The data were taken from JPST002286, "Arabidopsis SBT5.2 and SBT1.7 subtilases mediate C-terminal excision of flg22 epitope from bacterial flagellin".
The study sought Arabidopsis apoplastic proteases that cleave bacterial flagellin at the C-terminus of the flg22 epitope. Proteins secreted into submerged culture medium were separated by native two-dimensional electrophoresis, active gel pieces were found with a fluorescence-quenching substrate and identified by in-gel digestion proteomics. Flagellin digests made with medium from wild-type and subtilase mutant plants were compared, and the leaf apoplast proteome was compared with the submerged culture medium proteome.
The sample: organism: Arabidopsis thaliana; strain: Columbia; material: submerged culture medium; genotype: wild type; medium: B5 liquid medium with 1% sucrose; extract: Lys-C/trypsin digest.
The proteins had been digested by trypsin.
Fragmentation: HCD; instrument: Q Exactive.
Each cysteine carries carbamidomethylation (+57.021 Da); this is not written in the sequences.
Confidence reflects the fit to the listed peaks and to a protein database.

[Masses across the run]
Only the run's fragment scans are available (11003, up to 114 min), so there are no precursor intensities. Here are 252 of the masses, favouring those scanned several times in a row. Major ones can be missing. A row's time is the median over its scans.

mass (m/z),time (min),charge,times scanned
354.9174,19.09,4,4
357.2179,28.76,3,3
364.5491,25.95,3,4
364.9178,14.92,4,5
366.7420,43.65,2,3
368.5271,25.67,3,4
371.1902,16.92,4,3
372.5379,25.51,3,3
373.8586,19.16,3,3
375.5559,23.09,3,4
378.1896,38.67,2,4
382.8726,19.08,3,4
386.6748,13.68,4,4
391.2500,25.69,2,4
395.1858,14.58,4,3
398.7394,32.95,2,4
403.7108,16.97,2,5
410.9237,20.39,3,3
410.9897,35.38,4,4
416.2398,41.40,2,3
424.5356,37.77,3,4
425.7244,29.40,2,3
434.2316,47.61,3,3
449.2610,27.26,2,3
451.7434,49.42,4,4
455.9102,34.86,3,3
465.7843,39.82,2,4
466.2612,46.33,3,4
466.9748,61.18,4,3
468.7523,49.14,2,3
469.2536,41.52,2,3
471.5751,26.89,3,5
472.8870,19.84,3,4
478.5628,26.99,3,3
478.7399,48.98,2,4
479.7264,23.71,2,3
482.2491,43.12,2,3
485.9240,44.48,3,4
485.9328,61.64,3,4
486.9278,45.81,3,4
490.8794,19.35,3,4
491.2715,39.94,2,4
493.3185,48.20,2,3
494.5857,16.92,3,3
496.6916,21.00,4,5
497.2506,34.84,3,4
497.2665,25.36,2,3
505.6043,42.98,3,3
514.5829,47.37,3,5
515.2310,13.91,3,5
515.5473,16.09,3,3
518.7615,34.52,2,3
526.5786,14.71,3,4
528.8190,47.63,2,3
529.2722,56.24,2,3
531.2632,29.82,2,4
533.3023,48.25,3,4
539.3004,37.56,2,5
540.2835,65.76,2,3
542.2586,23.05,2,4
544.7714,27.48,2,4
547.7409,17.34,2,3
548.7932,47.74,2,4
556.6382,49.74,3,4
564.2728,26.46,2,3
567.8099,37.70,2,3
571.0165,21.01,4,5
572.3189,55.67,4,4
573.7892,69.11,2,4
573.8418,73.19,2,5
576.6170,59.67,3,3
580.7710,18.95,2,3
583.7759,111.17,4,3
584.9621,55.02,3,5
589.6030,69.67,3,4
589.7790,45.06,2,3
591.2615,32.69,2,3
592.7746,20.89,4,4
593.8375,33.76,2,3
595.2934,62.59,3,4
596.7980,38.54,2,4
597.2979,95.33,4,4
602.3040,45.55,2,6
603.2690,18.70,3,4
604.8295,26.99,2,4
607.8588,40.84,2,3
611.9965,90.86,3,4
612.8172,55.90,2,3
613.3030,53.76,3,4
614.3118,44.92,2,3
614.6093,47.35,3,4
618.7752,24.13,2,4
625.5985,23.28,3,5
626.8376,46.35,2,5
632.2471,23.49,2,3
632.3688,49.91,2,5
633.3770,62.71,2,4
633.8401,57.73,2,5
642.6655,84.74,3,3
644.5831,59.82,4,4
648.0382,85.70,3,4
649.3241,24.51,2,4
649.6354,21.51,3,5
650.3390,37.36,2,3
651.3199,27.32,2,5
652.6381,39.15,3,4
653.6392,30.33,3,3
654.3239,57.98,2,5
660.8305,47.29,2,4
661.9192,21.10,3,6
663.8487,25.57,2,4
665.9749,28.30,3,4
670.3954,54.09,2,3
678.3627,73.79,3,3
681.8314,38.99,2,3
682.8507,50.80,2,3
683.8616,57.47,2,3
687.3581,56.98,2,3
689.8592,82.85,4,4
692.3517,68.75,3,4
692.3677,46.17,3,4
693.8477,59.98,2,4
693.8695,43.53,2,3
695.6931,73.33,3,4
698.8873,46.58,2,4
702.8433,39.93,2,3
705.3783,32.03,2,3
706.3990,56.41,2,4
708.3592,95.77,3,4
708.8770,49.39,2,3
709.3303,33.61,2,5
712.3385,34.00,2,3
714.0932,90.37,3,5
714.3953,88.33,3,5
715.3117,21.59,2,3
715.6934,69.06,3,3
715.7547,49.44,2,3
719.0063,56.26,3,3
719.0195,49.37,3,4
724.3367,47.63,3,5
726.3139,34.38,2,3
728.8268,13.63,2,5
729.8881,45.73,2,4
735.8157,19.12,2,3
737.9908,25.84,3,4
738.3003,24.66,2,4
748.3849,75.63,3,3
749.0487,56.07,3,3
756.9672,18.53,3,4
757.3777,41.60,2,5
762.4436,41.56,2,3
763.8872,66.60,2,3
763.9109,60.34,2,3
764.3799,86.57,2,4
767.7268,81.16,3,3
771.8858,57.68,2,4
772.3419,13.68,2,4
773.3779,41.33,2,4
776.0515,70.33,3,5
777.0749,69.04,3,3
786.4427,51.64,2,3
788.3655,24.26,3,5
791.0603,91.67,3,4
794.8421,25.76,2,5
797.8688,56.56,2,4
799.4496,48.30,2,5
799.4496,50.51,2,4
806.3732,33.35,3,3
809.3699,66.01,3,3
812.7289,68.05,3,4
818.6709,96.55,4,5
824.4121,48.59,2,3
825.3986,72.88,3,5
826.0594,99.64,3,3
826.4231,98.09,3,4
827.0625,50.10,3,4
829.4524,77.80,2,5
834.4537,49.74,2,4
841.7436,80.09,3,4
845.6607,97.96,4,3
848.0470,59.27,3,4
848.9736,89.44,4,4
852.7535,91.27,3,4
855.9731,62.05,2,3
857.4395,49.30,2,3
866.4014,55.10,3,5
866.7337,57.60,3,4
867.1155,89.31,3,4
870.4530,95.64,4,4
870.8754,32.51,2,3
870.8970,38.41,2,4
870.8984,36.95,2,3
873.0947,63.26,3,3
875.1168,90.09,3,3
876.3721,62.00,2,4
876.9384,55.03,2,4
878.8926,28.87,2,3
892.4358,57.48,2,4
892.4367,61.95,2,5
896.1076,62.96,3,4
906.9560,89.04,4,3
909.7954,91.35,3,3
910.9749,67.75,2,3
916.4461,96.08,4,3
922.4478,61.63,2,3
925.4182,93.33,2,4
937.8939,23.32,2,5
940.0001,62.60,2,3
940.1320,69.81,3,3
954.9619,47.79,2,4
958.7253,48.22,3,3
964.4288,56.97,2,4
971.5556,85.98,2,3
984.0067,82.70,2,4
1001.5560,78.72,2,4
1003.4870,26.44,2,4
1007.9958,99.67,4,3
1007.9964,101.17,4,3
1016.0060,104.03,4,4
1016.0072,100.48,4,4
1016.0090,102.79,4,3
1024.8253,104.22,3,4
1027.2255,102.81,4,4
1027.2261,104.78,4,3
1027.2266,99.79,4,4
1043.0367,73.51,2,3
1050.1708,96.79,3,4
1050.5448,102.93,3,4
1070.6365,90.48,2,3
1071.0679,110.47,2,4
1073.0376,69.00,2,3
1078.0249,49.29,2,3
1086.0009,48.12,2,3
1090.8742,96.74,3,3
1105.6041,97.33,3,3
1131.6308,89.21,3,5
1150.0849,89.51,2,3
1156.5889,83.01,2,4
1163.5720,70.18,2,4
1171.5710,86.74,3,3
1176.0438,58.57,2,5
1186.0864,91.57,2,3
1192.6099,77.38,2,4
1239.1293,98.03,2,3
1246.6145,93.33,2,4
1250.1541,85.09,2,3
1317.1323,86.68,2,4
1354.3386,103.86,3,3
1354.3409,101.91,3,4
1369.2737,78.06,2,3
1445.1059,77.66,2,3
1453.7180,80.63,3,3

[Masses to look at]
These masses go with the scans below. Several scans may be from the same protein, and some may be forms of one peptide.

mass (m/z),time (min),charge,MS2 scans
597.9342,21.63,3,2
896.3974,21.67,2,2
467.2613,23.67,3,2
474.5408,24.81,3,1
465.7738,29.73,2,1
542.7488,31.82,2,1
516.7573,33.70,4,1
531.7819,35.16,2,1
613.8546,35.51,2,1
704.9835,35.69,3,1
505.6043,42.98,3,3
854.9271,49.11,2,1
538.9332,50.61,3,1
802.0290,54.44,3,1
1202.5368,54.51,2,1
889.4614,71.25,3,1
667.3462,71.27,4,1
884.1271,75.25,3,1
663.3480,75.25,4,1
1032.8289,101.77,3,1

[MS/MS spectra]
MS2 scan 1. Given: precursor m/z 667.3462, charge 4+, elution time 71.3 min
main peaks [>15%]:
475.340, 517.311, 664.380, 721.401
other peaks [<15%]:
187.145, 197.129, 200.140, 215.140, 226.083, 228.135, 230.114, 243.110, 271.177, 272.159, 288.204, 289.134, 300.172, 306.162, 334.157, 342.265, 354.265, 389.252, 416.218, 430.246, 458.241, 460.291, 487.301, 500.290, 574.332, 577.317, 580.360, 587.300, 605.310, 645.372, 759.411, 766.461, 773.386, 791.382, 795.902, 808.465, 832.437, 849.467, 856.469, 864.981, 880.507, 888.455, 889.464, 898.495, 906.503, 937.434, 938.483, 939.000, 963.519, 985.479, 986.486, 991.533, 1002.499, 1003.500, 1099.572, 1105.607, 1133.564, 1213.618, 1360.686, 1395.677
Best match: TGLWFWM[+15.9949]NSVRPVLNQGFGATIR (prob. 98%)
Fragment ions: {"y2": 288.20, "y3": 389.25, "y4": 460.29, "y5": 517.31, "y6": 664.38, "y7": 721.40, "y8": 849.47, "y16++": 864.98, "b3": 272.16, "b4": 458.24, "b5": 605.31, "b13++": 795.90, "y2-NH3": 271.18, "y8-NH3": 832.44, "y16-NH3++": 856.47, "b5-H2O": 587.30, "b6-H2O": 773.39, "a4": 430.25, "a5": 577.32, "prec+++": 889.46, "internal TI-CO": 187.15, "internal PV": 197.13, "internal LN-CO": 200.14, "internal TI": 215.14, "internal LN": 228.14, "internal GAT": 230.11, "internal NQ": 243.11, "internal LW": 300.17, "internal WF-CO": 306.16, "internal WF": 334.16}

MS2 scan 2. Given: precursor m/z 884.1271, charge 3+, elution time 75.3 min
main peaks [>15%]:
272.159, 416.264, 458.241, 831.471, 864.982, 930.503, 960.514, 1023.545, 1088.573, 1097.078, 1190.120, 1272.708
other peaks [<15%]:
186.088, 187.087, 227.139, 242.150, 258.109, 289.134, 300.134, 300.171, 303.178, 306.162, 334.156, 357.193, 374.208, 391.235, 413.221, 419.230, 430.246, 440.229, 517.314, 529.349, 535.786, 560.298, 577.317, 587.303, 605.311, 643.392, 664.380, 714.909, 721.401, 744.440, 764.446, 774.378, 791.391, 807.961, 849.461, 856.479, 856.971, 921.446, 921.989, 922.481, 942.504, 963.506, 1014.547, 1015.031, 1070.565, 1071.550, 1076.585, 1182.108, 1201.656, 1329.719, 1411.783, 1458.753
Against scan 1, this peptide measures about 16.00 Da lighter. Recurring here: that scan's b3, b4, b5, y5, y6, y7, y8 and y16++.
Best match: TGLWFWMNSVRPVLNQGFGATIR (prob. 99%)
Fragment ions: {"y5": 517.31, "y6": 664.38, "y7": 721.40, "y8": 849.46, "y9": 963.51, "y10": 1076.59, "y12": 1272.71, "y13++": 714.91, "y14++": 764.45, "y15++": 807.96, "y16++": 864.98, "y17++": 930.50, "y18++": 1023.55, "y19++": 1097.08, "y20++": 1190.12, "b3": 272.16, "b4": 458.24, "b5": 605.31, "b6": 791.39, "y13-NH3": 1411.78, "y17-NH3++": 921.99, "y18-H2O++": 1014.55, "y18-NH3++": 1015.03, "y19-NH3++": 1088.57, "b4-H2O": 440.23, "b5-H2O": 587.30, "a4": 430.25, "a5": 577.32, "internal QG": 186.09, "internal NQG": 300.13, "internal LW": 300.17, "internal WF-CO": 306.16, "internal WF": 334.16, "internal GLW": 357.19}

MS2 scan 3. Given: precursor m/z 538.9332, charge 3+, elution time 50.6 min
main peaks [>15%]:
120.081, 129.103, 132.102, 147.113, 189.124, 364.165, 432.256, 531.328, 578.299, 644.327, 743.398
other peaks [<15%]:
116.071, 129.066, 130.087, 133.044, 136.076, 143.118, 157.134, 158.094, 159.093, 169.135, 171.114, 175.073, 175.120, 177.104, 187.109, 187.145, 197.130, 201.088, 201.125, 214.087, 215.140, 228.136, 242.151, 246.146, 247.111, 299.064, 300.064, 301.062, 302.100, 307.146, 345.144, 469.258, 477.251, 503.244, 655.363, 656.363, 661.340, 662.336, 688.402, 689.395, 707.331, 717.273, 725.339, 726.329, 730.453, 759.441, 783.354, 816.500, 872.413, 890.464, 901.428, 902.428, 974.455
Best match: KLTADDVFM[+15.9949]TLGCK (prob. 99%)
Fragment ions: {"y1": 147.11, "y2": 307.15, "y3": 364.17, "y4": 477.25, "y5": 578.30, "y6": 725.34, "y7": 872.41, "b6": 644.33, "b7": 743.40, "b8": 890.46, "y1-H2O": 129.10, "y1-NH3": 130.09, "y6-CH4SO": 661.34, "y6-H2O": 707.33, "b13-NH3++": 726.33, "internal ADD": 302.10, "imm F": 120.08, "imm C(cam)": 133.04}

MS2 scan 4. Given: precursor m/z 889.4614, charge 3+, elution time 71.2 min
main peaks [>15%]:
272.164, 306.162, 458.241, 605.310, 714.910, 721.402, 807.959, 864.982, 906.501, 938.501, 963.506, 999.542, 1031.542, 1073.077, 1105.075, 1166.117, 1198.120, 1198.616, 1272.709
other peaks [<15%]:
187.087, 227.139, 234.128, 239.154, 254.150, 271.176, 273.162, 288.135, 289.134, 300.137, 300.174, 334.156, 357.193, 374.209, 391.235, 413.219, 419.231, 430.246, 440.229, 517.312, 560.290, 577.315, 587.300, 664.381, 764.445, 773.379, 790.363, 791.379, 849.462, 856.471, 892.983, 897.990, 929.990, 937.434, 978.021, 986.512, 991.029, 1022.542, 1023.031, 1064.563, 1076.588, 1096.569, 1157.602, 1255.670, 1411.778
The same neutral mass as scan 1, at another charge and at about the same time. Recurring here: that scan's b3, b4, b5, y5, y6, y7, y8 and y16++.
Best match: TGLWFWM[+15.9949]NSVRPVLNQGFGATIR (prob. 99%)
Fragment ions: {"y5": 517.31, "y6": 664.38, "y7": 721.40, "y8": 849.46, "y9": 963.51, "y10": 1076.59, "y12": 1272.71, "y13++": 714.91, "y14++": 764.45, "y15++": 807.96, "y16++": 864.98, "y17++": 938.50, "y18++": 1031.54, "y19++": 1105.08, "y20++": 1198.12, "b3": 272.16, "b4": 458.24, "b5": 605.31, "y2-NH3": 271.18, "y13-NH3": 1411.78, "y16-NH3++": 856.47, "y17-CH4SO++": 906.50, "y17-NH3++": 929.99, "y18-CH4SO++": 999.54, "y18-H2O++": 1022.54, "y18-NH3++": 1023.03, "y19-CH4SO++": 1073.08, "y19-NH3++": 1096.57, "y20-CH4SO++": 1166.12, "b3-H2O": 254.15, "b4-H2O": 440.23, "b5-H2O": 587.30, "b6-H2O": 773.38, "a4": 430.25, "a5": 577.32, "internal LW": 300.17, "internal WF-CO": 306.16, "internal WF": 334.16, "internal GLW": 357.19, "internal LNQG": 413.22, "y20++ isotope": 1198.62}

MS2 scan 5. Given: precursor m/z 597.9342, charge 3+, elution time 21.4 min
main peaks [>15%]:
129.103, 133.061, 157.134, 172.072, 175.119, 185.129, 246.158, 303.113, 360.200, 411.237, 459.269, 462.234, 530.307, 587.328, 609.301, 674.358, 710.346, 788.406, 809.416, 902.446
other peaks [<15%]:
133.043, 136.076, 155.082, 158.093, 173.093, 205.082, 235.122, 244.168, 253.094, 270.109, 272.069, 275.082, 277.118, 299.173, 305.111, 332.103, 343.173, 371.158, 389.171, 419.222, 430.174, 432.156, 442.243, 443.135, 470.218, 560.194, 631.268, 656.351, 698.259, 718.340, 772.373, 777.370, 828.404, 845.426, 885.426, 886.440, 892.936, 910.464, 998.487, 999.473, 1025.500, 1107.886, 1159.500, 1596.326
Best match: AINGMECNGGNSGAVNAR (prob. 99%)
Fragment ions: {"y1": 175.12, "y2": 246.16, "y3": 360.20, "y4": 459.27, "y5": 530.31, "y6": 587.33, "y7": 674.36, "y8": 788.41, "y9": 845.43, "y10": 902.45, "b2": 185.13, "b3": 299.17, "y1-NH3": 158.09, "y3-NH3": 343.17, "y4-NH3": 442.24, "y7-H2O": 656.35, "y9-NH3": 828.40, "y10-NH3": 885.43, "y11-H2O": 998.49, "y11-NH3": 999.47, "y12-NH3": 1159.50, "a2": 157.13, "internal NG": 172.07, "internal CN": 275.08, "internal NGM": 303.11, "internal CNG": 332.10, "internal NGME": 432.16, "imm C(cam)": 133.04}

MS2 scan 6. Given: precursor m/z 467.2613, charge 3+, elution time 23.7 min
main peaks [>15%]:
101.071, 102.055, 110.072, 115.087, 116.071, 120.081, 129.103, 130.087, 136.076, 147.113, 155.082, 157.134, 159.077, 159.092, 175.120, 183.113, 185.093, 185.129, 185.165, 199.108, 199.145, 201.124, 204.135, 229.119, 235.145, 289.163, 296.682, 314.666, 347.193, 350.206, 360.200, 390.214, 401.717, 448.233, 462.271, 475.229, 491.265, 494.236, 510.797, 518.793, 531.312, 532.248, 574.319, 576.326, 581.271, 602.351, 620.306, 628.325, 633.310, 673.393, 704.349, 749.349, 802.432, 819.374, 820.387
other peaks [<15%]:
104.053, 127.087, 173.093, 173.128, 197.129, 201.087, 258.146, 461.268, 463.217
Best match: MRKPDVAAAIAEK (prob. 90%)
Fragment ions: {"y1": 147.11, "y3": 347.19, "y5": 531.31, "y6": 602.35, "y7": 673.39, "b5": 628.33, "b5++": 314.67, "y1-H2O": 129.10, "y1-NH3": 130.09, "y2-H2O": 258.15, "imm E": 102.06, "imm M": 104.05}
Further peaks fit a co-eluting peptide: LDAGQSWR, charge 2, m/z 466.73; its peaks: y1 175.12, b2 229.12, y3 448.23, y5 633.31, y6 704.35, y7 819.37

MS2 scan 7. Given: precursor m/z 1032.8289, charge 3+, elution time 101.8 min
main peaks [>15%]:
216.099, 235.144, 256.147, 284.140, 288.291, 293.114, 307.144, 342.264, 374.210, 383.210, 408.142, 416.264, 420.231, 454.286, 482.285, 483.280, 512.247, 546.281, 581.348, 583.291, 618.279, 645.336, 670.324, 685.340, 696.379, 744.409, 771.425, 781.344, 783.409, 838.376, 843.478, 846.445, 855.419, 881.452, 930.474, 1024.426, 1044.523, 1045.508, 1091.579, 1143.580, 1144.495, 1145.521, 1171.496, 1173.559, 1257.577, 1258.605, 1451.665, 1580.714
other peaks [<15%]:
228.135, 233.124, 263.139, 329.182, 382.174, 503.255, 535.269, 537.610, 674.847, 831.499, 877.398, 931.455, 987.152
Best match: YVPWVVVDGQPLYEDYENFISYICK (prob. 99%)
Fragment ions: {"y2": 307.14, "y3": 420.23, "y4": 583.29, "y5": 670.32, "y6": 783.41, "y7": 930.47, "y8": 1044.52, "y9": 1173.56, "y11": 1451.67, "y12": 1580.71, "b2": 263.14, "b4": 546.28, "b5": 645.34, "b6": 744.41, "b7": 843.48, "b10": 1143.58, "a2": 235.14, "internal PLY": 374.21, "internal VPW": 383.21, "internal YED": 408.14, "internal PLYE": 503.26, "internal PWVVV": 581.35, "internal PLYED": 618.28, "internal PLYEDY": 781.34}

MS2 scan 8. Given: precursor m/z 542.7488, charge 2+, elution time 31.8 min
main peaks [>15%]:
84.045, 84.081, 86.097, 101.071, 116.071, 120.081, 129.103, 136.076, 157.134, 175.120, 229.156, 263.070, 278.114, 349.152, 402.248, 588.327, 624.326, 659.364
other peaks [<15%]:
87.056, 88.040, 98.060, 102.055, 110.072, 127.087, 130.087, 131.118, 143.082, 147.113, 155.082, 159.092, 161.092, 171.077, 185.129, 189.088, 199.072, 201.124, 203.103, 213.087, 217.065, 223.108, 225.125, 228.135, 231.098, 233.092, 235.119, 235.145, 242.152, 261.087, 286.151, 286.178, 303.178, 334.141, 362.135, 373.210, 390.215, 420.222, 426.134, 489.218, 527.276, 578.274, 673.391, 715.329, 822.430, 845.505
Best match: M[+15.9949]DYAWVQR (prob. 99%)
Fragment ions: {"y1": 175.12, "y2": 303.18, "y3": 402.25, "y4": 588.33, "y5": 659.36, "y6": 822.43, "b2": 263.07, "b3": 426.13, "y2-NH3": 286.15, "b2-CH4SO": 199.07, "b3-CH4SO": 362.14, "imm Q-NH3": 84.05, "imm D": 88.04, "imm Q": 101.07, "imm Y": 136.08, "imm W": 159.09}

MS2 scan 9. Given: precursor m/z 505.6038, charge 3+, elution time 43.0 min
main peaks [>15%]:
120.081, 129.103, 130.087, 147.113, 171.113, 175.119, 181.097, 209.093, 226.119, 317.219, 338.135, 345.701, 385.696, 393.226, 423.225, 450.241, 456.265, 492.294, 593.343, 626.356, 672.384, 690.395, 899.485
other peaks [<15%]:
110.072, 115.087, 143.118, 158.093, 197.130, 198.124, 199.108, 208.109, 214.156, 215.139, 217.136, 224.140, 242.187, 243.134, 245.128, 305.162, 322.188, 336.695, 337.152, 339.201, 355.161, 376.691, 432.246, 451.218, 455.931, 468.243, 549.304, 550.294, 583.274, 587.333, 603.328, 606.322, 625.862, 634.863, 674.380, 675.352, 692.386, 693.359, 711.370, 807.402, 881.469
Best match: QPELVGSNPTVAFR (prob. 99%)
Fragment ions: {"y1": 175.12, "y2": 322.19, "y3": 393.23, "y4": 492.29, "y5": 593.34, "y6": 690.40, "y6++": 345.70, "b2": 226.12, "b3": 355.16, "b4": 468.24, "b7": 711.37, "y1-NH3": 158.09, "y2-NH3": 305.16, "y6-H2O": 672.38, "y6-H2O++": 336.70, "b2-H2O": 208.11, "b2-NH3": 209.09, "b3-H2O": 337.15, "b3-NH3": 338.14, "b4-H2O": 450.24, "b4-NH3": 451.22, "b5-H2O": 549.30, "b5-NH3": 550.29, "b6-H2O": 606.32, "b7-H2O": 693.36, "b8-H2O": 807.40, "a2": 198.12, "internal VA-CO": 143.12, "internal VA": 171.11, "internal PT-H2O": 181.10, "internal PT": 199.11, "internal EL-CO": 215.14, "internal EL": 243.13, "imm F": 120.08}

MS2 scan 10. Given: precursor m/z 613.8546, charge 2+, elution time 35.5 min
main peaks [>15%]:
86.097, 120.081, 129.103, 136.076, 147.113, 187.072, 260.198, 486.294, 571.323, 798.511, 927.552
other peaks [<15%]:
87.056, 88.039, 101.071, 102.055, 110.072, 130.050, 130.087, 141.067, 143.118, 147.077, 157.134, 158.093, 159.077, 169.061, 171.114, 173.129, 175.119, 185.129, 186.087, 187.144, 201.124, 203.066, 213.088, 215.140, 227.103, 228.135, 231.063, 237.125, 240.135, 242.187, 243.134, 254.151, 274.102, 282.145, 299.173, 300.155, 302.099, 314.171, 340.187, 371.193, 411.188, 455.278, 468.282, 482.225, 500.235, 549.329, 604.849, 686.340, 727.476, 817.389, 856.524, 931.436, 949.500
Best match: EGLEALKPELK (prob. 99%)
Fragment ions: {"y1": 147.11, "y2": 260.20, "y4": 486.29, "y6": 727.48, "y7": 798.51, "y8": 927.55, "y10++": 549.33, "b2": 187.07, "b3": 300.16, "b5": 500.24, "y1-H2O": 129.10, "y1-NH3": 130.09, "y2-H2O": 242.19, "y4-H2O": 468.28, "y8-H2O++": 455.28, "b2-H2O": 169.06, "b3-H2O": 282.15, "b4-H2O": 411.19, "b5-H2O": 482.23, "b9-H2O": 949.50, "a1": 102.06, "a2": 159.08, "prec-H2O++": 604.85, "internal GL-CO": 143.12, "internal AL-CO": 157.13, "internal GL": 171.11, "internal AL": 185.13, "internal LE-CO": 215.14, "internal PE": 227.10, "internal LE": 243.13, "internal LEA": 314.17, "internal PEL": 340.19, "internal GLEA": 371.19, "imm L/I": 86.10}

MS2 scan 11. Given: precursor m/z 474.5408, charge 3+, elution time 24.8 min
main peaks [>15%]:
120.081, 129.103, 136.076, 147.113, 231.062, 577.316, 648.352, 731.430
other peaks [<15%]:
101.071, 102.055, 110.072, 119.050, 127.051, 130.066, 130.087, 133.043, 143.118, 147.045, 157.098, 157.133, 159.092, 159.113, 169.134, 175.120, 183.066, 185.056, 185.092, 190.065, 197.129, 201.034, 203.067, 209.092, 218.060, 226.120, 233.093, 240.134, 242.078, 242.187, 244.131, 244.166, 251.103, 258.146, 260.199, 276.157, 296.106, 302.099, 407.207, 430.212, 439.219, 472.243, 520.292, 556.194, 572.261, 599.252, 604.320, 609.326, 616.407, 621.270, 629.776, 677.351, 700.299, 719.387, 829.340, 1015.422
Best match: YDKWETCYEK (prob. 99%)
Fragment ions: {"y1": 147.11, "y2": 276.16, "y3": 439.22, "y4": 599.25, "y5": 700.30, "y6": 829.34, "y7": 1015.42, "y8++": 572.26, "y9++": 629.78, "y1-H2O": 129.10, "y1-NH3": 130.09, "y2-H2O": 258.15, "a2": 251.10, "internal DKW": 430.21, "imm E": 102.06, "imm C(cam)": 133.04, "imm Y": 136.08, "imm W": 159.09}

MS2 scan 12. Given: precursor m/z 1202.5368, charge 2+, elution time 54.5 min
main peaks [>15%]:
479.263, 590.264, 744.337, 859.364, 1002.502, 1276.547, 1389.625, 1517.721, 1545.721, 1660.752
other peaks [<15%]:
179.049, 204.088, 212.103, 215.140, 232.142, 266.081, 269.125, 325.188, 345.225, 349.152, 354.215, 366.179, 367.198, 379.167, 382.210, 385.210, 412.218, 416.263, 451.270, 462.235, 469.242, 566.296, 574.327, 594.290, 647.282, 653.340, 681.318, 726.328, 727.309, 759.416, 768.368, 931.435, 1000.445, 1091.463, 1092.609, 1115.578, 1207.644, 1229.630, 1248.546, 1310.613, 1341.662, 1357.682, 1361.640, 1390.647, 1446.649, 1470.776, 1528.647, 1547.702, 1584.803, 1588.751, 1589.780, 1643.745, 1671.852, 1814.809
Best match: IGYYRDYCGQLGVDPGPNLSC (prob. 99%)
Fragment ions: {"y1": 179.05, "y2": 266.08, "y3": 379.17, "y5": 590.26, "y6": 647.28, "y7": 744.34, "y8": 859.36, "b5": 653.34, "b6": 768.37, "b7": 931.44, "b8": 1091.46, "b10": 1276.55, "b11": 1389.63, "b12": 1446.65, "b13": 1545.72, "b14": 1660.75, "b16": 1814.81, "y7-H2O": 726.33, "y7-NH3": 727.31, "a10": 1248.55, "a11": 1361.64, "a13": 1517.72, "internal PN": 212.10, "internal GPN": 269.13, "internal PNL": 325.19, "internal PGPN": 366.18, "internal GPNL": 382.21, "internal LGVD": 385.21, "internal PNLS": 412.22, "internal PGPNL": 479.26, "internal PGPNLS": 566.30}

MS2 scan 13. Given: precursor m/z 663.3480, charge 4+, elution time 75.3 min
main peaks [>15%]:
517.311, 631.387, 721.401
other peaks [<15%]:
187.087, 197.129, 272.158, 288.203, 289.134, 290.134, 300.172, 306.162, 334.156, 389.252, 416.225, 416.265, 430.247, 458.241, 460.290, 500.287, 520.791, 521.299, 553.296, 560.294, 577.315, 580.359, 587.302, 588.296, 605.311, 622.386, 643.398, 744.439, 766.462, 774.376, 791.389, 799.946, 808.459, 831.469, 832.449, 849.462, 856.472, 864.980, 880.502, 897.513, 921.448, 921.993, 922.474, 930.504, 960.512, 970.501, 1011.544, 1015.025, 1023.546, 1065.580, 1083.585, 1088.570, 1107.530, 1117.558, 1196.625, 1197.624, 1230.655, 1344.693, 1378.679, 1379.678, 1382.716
Same neutral mass as scan 2, in a different charge state and at about the same time. The peaks in common include that scan's b5, b6, y5, y7, y8, y16++, y17++ and y18++.
Best match: TGLWFWMNSVRPVLNQGFGATIR (prob. 99%)
Fragment ions: {"y2": 288.20, "y3": 389.25, "y4": 460.29, "y5": 517.31, "y7": 721.40, "y8": 849.46, "y16++": 864.98, "y17++": 930.50, "y18++": 1023.55, "b3": 272.16, "b4": 458.24, "b5": 605.31, "b6": 791.39, "b11": 1378.68, "y5-NH3": 500.29, "y8-H2O++": 416.23, "y16-NH3++": 856.47, "y17-NH3++": 921.99, "y18-NH3++": 1015.03, "y19-NH3++": 1088.57, "b5-H2O": 587.30, "a4": 430.25, "a5": 577.32, "internal PV": 197.13, "internal LW": 300.17, "internal WF-CO": 306.16, "internal WF": 334.16, "b11 isotope": 1379.68}
Further peaks fit a co-eluting peptide: NANDGM[+15.9949]SLAQTAEGALQESTNILQR, charge 4, m/z 662.82; its peaks: y3 416.27, y6 744.44, y7 831.47, y8 960.51

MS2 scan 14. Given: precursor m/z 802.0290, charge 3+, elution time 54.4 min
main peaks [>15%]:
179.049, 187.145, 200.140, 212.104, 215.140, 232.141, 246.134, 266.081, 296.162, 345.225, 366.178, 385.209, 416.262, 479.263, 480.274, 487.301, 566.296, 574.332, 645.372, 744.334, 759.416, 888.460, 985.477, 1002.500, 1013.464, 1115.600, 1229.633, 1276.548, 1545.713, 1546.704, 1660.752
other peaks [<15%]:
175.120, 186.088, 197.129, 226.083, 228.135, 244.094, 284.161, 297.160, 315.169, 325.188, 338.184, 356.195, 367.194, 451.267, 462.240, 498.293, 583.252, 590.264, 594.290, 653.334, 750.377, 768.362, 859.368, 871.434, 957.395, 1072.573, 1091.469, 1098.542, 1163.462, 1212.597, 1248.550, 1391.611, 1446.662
The same neutral mass as scan 12, at another charge and at about the same time. Shared peaks include that scan's b12, b13, b14, y1, y2, y5, y7 and y8.
Best match: IGYYRDYCGQLGVDPGPNLSC (prob. 99%)
Fragment ions: {"y1": 179.05, "y2": 266.08, "y5": 590.26, "y7": 744.33, "y8": 859.37, "b5": 653.33, "b6": 768.36, "b8": 1091.47, "b10": 1276.55, "b12": 1446.66, "b13": 1545.71, "b14": 1660.75, "b18++": 1013.46, "a10": 1248.55, "internal NLS": 315.17, "internal PNL": 325.19, "internal GQLG": 356.20, "internal PGPN": 366.18, "internal LGVD": 385.21, "internal PGPNL": 479.26, "internal PGPNLS": 566.30, "b13 isotope": 1546.70}

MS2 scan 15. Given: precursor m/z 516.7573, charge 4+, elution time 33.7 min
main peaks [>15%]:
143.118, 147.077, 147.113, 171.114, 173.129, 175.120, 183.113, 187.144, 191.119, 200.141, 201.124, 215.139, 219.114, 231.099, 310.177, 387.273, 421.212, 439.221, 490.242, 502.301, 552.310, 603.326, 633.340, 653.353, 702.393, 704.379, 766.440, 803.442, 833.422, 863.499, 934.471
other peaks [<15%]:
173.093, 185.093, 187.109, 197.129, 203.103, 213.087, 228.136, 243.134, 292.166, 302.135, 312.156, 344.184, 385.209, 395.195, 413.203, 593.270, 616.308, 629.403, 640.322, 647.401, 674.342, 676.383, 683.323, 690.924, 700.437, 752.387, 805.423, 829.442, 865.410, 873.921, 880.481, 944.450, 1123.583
Best match: FAVDEHNKNENLTLEYK (prob. 99%)
Fragment ions: {"y1": 147.11, "y2": 310.18, "y3": 439.22, "y4": 552.31, "y5": 653.35, "y6": 766.44, "y7": 880.48, "y14++": 873.92, "b2": 219.11, "y2-H2O": 292.17, "y2-NH3++": 147.08, "y3-H2O": 421.21, "y14-NH3++": 865.41, "a2": 191.12, "internal TLE": 344.18}

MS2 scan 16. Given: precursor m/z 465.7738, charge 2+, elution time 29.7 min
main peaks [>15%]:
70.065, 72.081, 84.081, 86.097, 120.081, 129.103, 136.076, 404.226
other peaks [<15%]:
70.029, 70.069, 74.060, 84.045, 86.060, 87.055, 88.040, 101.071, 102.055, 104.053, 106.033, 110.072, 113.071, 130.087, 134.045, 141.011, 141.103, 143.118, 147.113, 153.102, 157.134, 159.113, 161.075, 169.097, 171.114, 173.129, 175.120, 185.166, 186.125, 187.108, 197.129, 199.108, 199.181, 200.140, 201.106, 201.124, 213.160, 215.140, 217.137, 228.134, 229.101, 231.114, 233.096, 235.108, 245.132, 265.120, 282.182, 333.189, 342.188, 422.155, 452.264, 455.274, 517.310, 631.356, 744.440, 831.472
Best match: VSLNIAGTR (prob. 99%)
Fragment ions: {"y1": 175.12, "y3": 333.19, "y4": 404.23, "y5": 517.31, "y6": 631.36, "y7": 744.44, "y8": 831.47, "b2": 187.11, "b2-H2O": 169.10, "b3-H2O": 282.18, "a2": 159.11, "internal SL-CO": 173.13, "internal LN-CO": 200.14, "internal SL": 201.12, "internal LN": 228.13, "imm V": 72.08, "imm T": 74.06, "imm L/I": 86.10, "imm N": 87.06}

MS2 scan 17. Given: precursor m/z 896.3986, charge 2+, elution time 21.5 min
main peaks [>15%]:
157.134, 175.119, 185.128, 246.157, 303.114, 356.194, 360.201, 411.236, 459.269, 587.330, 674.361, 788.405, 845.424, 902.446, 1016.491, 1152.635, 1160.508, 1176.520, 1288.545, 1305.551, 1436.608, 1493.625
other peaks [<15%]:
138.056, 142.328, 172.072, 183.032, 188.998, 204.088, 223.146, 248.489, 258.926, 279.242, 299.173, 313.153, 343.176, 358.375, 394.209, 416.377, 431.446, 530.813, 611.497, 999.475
The same neutral mass as scan 5, at another charge and at about the same time. The peaks in common include scan 5's y2, y3, y4, y6, y7, y8, y9 and y10.
Best match: AINGMECNGGNSGAVNAR (prob. 99%)
Fragment ions: {"y1": 175.12, "y2": 246.16, "y3": 360.20, "y4": 459.27, "y6": 587.33, "y7": 674.36, "y8": 788.41, "y9": 845.42, "y10": 902.45, "y11": 1016.49, "y12": 1176.52, "y14": 1436.61, "y15": 1493.63, "b2": 185.13, "b3": 299.17, "b4": 356.19, "y3-NH3": 343.18, "y11-NH3": 999.48, "y13-NH3": 1288.55, "a2": 157.13, "internal NG": 172.07, "internal NGM": 303.11}

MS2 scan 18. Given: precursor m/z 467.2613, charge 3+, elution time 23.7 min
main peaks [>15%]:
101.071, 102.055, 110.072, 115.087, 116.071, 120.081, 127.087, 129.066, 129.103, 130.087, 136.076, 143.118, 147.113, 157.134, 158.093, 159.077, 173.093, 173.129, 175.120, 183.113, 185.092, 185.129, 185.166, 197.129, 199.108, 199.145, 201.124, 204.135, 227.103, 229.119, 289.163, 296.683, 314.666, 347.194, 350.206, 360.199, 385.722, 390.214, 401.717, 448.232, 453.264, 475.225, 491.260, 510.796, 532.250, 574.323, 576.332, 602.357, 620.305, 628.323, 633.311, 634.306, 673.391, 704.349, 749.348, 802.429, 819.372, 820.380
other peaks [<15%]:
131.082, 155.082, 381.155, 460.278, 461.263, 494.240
Same precursor as scan 6 and at about the same time. The peaks in common include scan 6's b5, b5++, y1, y3, y6 and y7.
Best match: MRKPDVAAAIAEK (prob. 90%)
Fragment ions: {"y1": 147.11, "y3": 347.19, "y4": 460.28, "y6": 602.36, "y7": 673.39, "b5": 628.32, "b5++": 314.67, "y1-H2O": 129.10, "y1-NH3": 130.09, "prec-H2O+++": 461.26, "imm E": 102.06}
Further peaks fit a co-eluting peptide: LDAGQSWR, charge 2, m/z 466.73; its peaks: y1 175.12, b2 229.12, y3 448.23, y5 633.31, y6 704.35, y7 819.37

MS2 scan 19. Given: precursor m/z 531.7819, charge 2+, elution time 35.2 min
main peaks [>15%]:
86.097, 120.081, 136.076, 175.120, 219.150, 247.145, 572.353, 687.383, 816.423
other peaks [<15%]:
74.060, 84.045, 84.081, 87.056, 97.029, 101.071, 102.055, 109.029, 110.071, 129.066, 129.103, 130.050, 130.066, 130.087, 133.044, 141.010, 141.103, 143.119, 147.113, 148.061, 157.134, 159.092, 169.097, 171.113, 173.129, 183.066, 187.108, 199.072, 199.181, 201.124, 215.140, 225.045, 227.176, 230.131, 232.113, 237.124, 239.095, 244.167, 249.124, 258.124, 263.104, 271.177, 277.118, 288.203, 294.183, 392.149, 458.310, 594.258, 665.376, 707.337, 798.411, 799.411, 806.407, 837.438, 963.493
Best match: VFEDNGLIR (prob. 99%)
Fragment ions: {"y1": 175.12, "y2": 288.20, "y4": 458.31, "y5": 572.35, "y6": 687.38, "y7": 816.42, "y8": 963.49, "b2": 247.15, "y2-NH3": 271.18, "y7-H2O": 798.41, "a2": 219.15, "internal GL-CO": 143.12, "internal GL": 171.11, "internal LI-CO": 199.18, "internal LI": 227.18, "internal FE-CO": 249.12, "internal FE": 277.12, "internal FED": 392.15, "imm E-H2O": 84.05, "imm L/I": 86.10, "imm N": 87.06, "imm E": 102.06, "imm F": 120.08}

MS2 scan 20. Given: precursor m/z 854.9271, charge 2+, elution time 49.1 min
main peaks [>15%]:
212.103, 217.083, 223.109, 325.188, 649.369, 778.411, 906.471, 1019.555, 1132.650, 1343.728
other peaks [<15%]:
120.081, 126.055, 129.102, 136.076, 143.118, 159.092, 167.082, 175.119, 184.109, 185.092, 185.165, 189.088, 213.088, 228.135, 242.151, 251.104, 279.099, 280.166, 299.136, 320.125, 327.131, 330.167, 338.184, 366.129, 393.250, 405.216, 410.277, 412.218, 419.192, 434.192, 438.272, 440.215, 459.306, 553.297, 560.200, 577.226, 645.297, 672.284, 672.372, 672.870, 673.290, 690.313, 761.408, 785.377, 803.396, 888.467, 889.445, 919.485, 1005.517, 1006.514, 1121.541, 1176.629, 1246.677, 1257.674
Best match: SYDPNLIQEPTIYR (prob. 99%)
Fragment ions: {"y1": 175.12, "y2": 338.18, "y5": 649.37, "y6": 778.41, "y7": 906.47, "y8": 1019.56, "y9": 1132.65, "y10": 1246.68, "y11": 1343.73, "y11++": 672.37, "b2": 251.10, "b3": 366.13, "b5": 577.23, "b6": 690.31, "b7": 803.40, "y7-H2O": 888.47, "y7-NH3": 889.45, "b5-NH3": 560.20, "b6-NH3": 673.29, "a2": 223.11, "internal PN-CO": 184.11, "internal DP-CO": 185.09, "internal PN": 212.10, "internal DP": 213.09, "internal NL": 228.14, "internal IQ": 242.15, "internal YD": 279.10, "internal PNL": 325.19, "internal DPN": 327.13, "internal PNLI": 438.27, "internal DPNL": 440.22, "imm Y": 136.08, "y11++ isotope": 672.87}

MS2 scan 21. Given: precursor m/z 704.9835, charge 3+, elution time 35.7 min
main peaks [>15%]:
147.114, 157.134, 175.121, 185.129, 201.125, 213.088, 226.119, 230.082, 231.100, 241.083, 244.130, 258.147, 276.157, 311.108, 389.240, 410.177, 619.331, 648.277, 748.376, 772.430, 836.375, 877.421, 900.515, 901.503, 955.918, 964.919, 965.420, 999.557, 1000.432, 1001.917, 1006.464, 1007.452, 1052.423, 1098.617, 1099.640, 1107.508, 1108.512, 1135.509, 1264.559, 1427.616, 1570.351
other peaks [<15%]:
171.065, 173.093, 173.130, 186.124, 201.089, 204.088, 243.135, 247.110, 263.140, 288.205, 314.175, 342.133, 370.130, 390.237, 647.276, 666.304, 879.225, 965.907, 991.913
Best match: LAEEDKYEEEEETELEK (prob. 99%)
Fragment ions: {"y1": 147.11, "y2": 276.16, "y3": 389.24, "y5": 619.33, "y6": 748.38, "y7": 877.42, "y8": 1006.46, "y9": 1135.51, "y10": 1264.56, "y11": 1427.62, "y15++": 964.92, "y16++": 1000.43, "b2": 185.13, "b3": 314.18, "y2-H2O": 258.15, "y15-H2O++": 955.92, "y16-NH3++": 991.91, "a2": 157.13, "y15++ isotope": 965.42}

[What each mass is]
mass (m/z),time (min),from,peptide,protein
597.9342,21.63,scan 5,AINGMECNGGNSGAVNAR,At2g43590
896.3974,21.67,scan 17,AINGMECNGGNSGAVNAR,At2g43590
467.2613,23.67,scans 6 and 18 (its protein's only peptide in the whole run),MRKPDVAAAIAEK,DNA-binding protein HU family (Q87U43) (rests on one peptide)
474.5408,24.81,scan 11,YDKWETCYEK,Thioredoxin superfamily protein (A0A178WMD6)
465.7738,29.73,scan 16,VSLNIAGTR,At3g02770
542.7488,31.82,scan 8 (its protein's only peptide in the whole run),M[+15.9949]DYAWVQR,XTH8 (rests on one peptide)
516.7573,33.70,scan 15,FAVDEHNKNENLTLEYK,CYS1
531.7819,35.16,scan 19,VFEDNGLIR,At3g02770 (or a close relative)
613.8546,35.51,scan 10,EGLEALKPELK,At1g53240
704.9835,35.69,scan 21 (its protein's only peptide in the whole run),LAEEDKYEEEEETELEK,CHI3 (rests on one peptide)
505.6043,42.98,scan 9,QPELVGSNPTVAFR,At2g43590
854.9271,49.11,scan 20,SYDPNLIQEPTIYR,CYN
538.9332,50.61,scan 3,KLTADDVFM[+15.9949]TLGCK,CORI3
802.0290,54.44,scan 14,IGYYRDYCGQLGVDPGPNLSC,At2g43590
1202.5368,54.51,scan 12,IGYYRDYCGQLGVDPGPNLSC,At2g43590
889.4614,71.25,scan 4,TGLWFWM[+15.9949]NSVRPVLNQGFGATIR,At2g43590
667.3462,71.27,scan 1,TGLWFWM[+15.9949]NSVRPVLNQGFGATIR,At2g43590
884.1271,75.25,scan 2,TGLWFWMNSVRPVLNQGFGATIR,At2g43590
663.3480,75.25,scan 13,TGLWFWMNSVRPVLNQGFGATIR,At2g43590
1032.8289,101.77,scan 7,YVPWVVVDGQPLYEDYENFISYICK,Thioredoxin superfamily protein (A0A178WMD6)

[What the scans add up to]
- Scans 1, 2, 4, 5, 9, 12, 13, 14 and 17: 4 peptides of Endochitinase At2g43590 (At2g43590, O24658, Arabidopsis thaliana). These scans cover residues 189-264 of its 264 residues.
- Scans 7 and 11: 2 peptides of Thioredoxin superfamily protein (AXX17_At1g06710, A0A178WMD6, Arabidopsis thaliana). These scans cover residues 146-155 and 192-216 of its 276 residues.
- Scans 16 and 19: 2 peptides of Putative 4-hydroxy-4-methyl-2-oxoglutarate aldolase 1 (At3g02770, Q9M8R9, Arabidopsis thaliana). These scans cover residues 47-55 and 135-143 of its 166 residues. 1 of the peptides could also come from a close relative.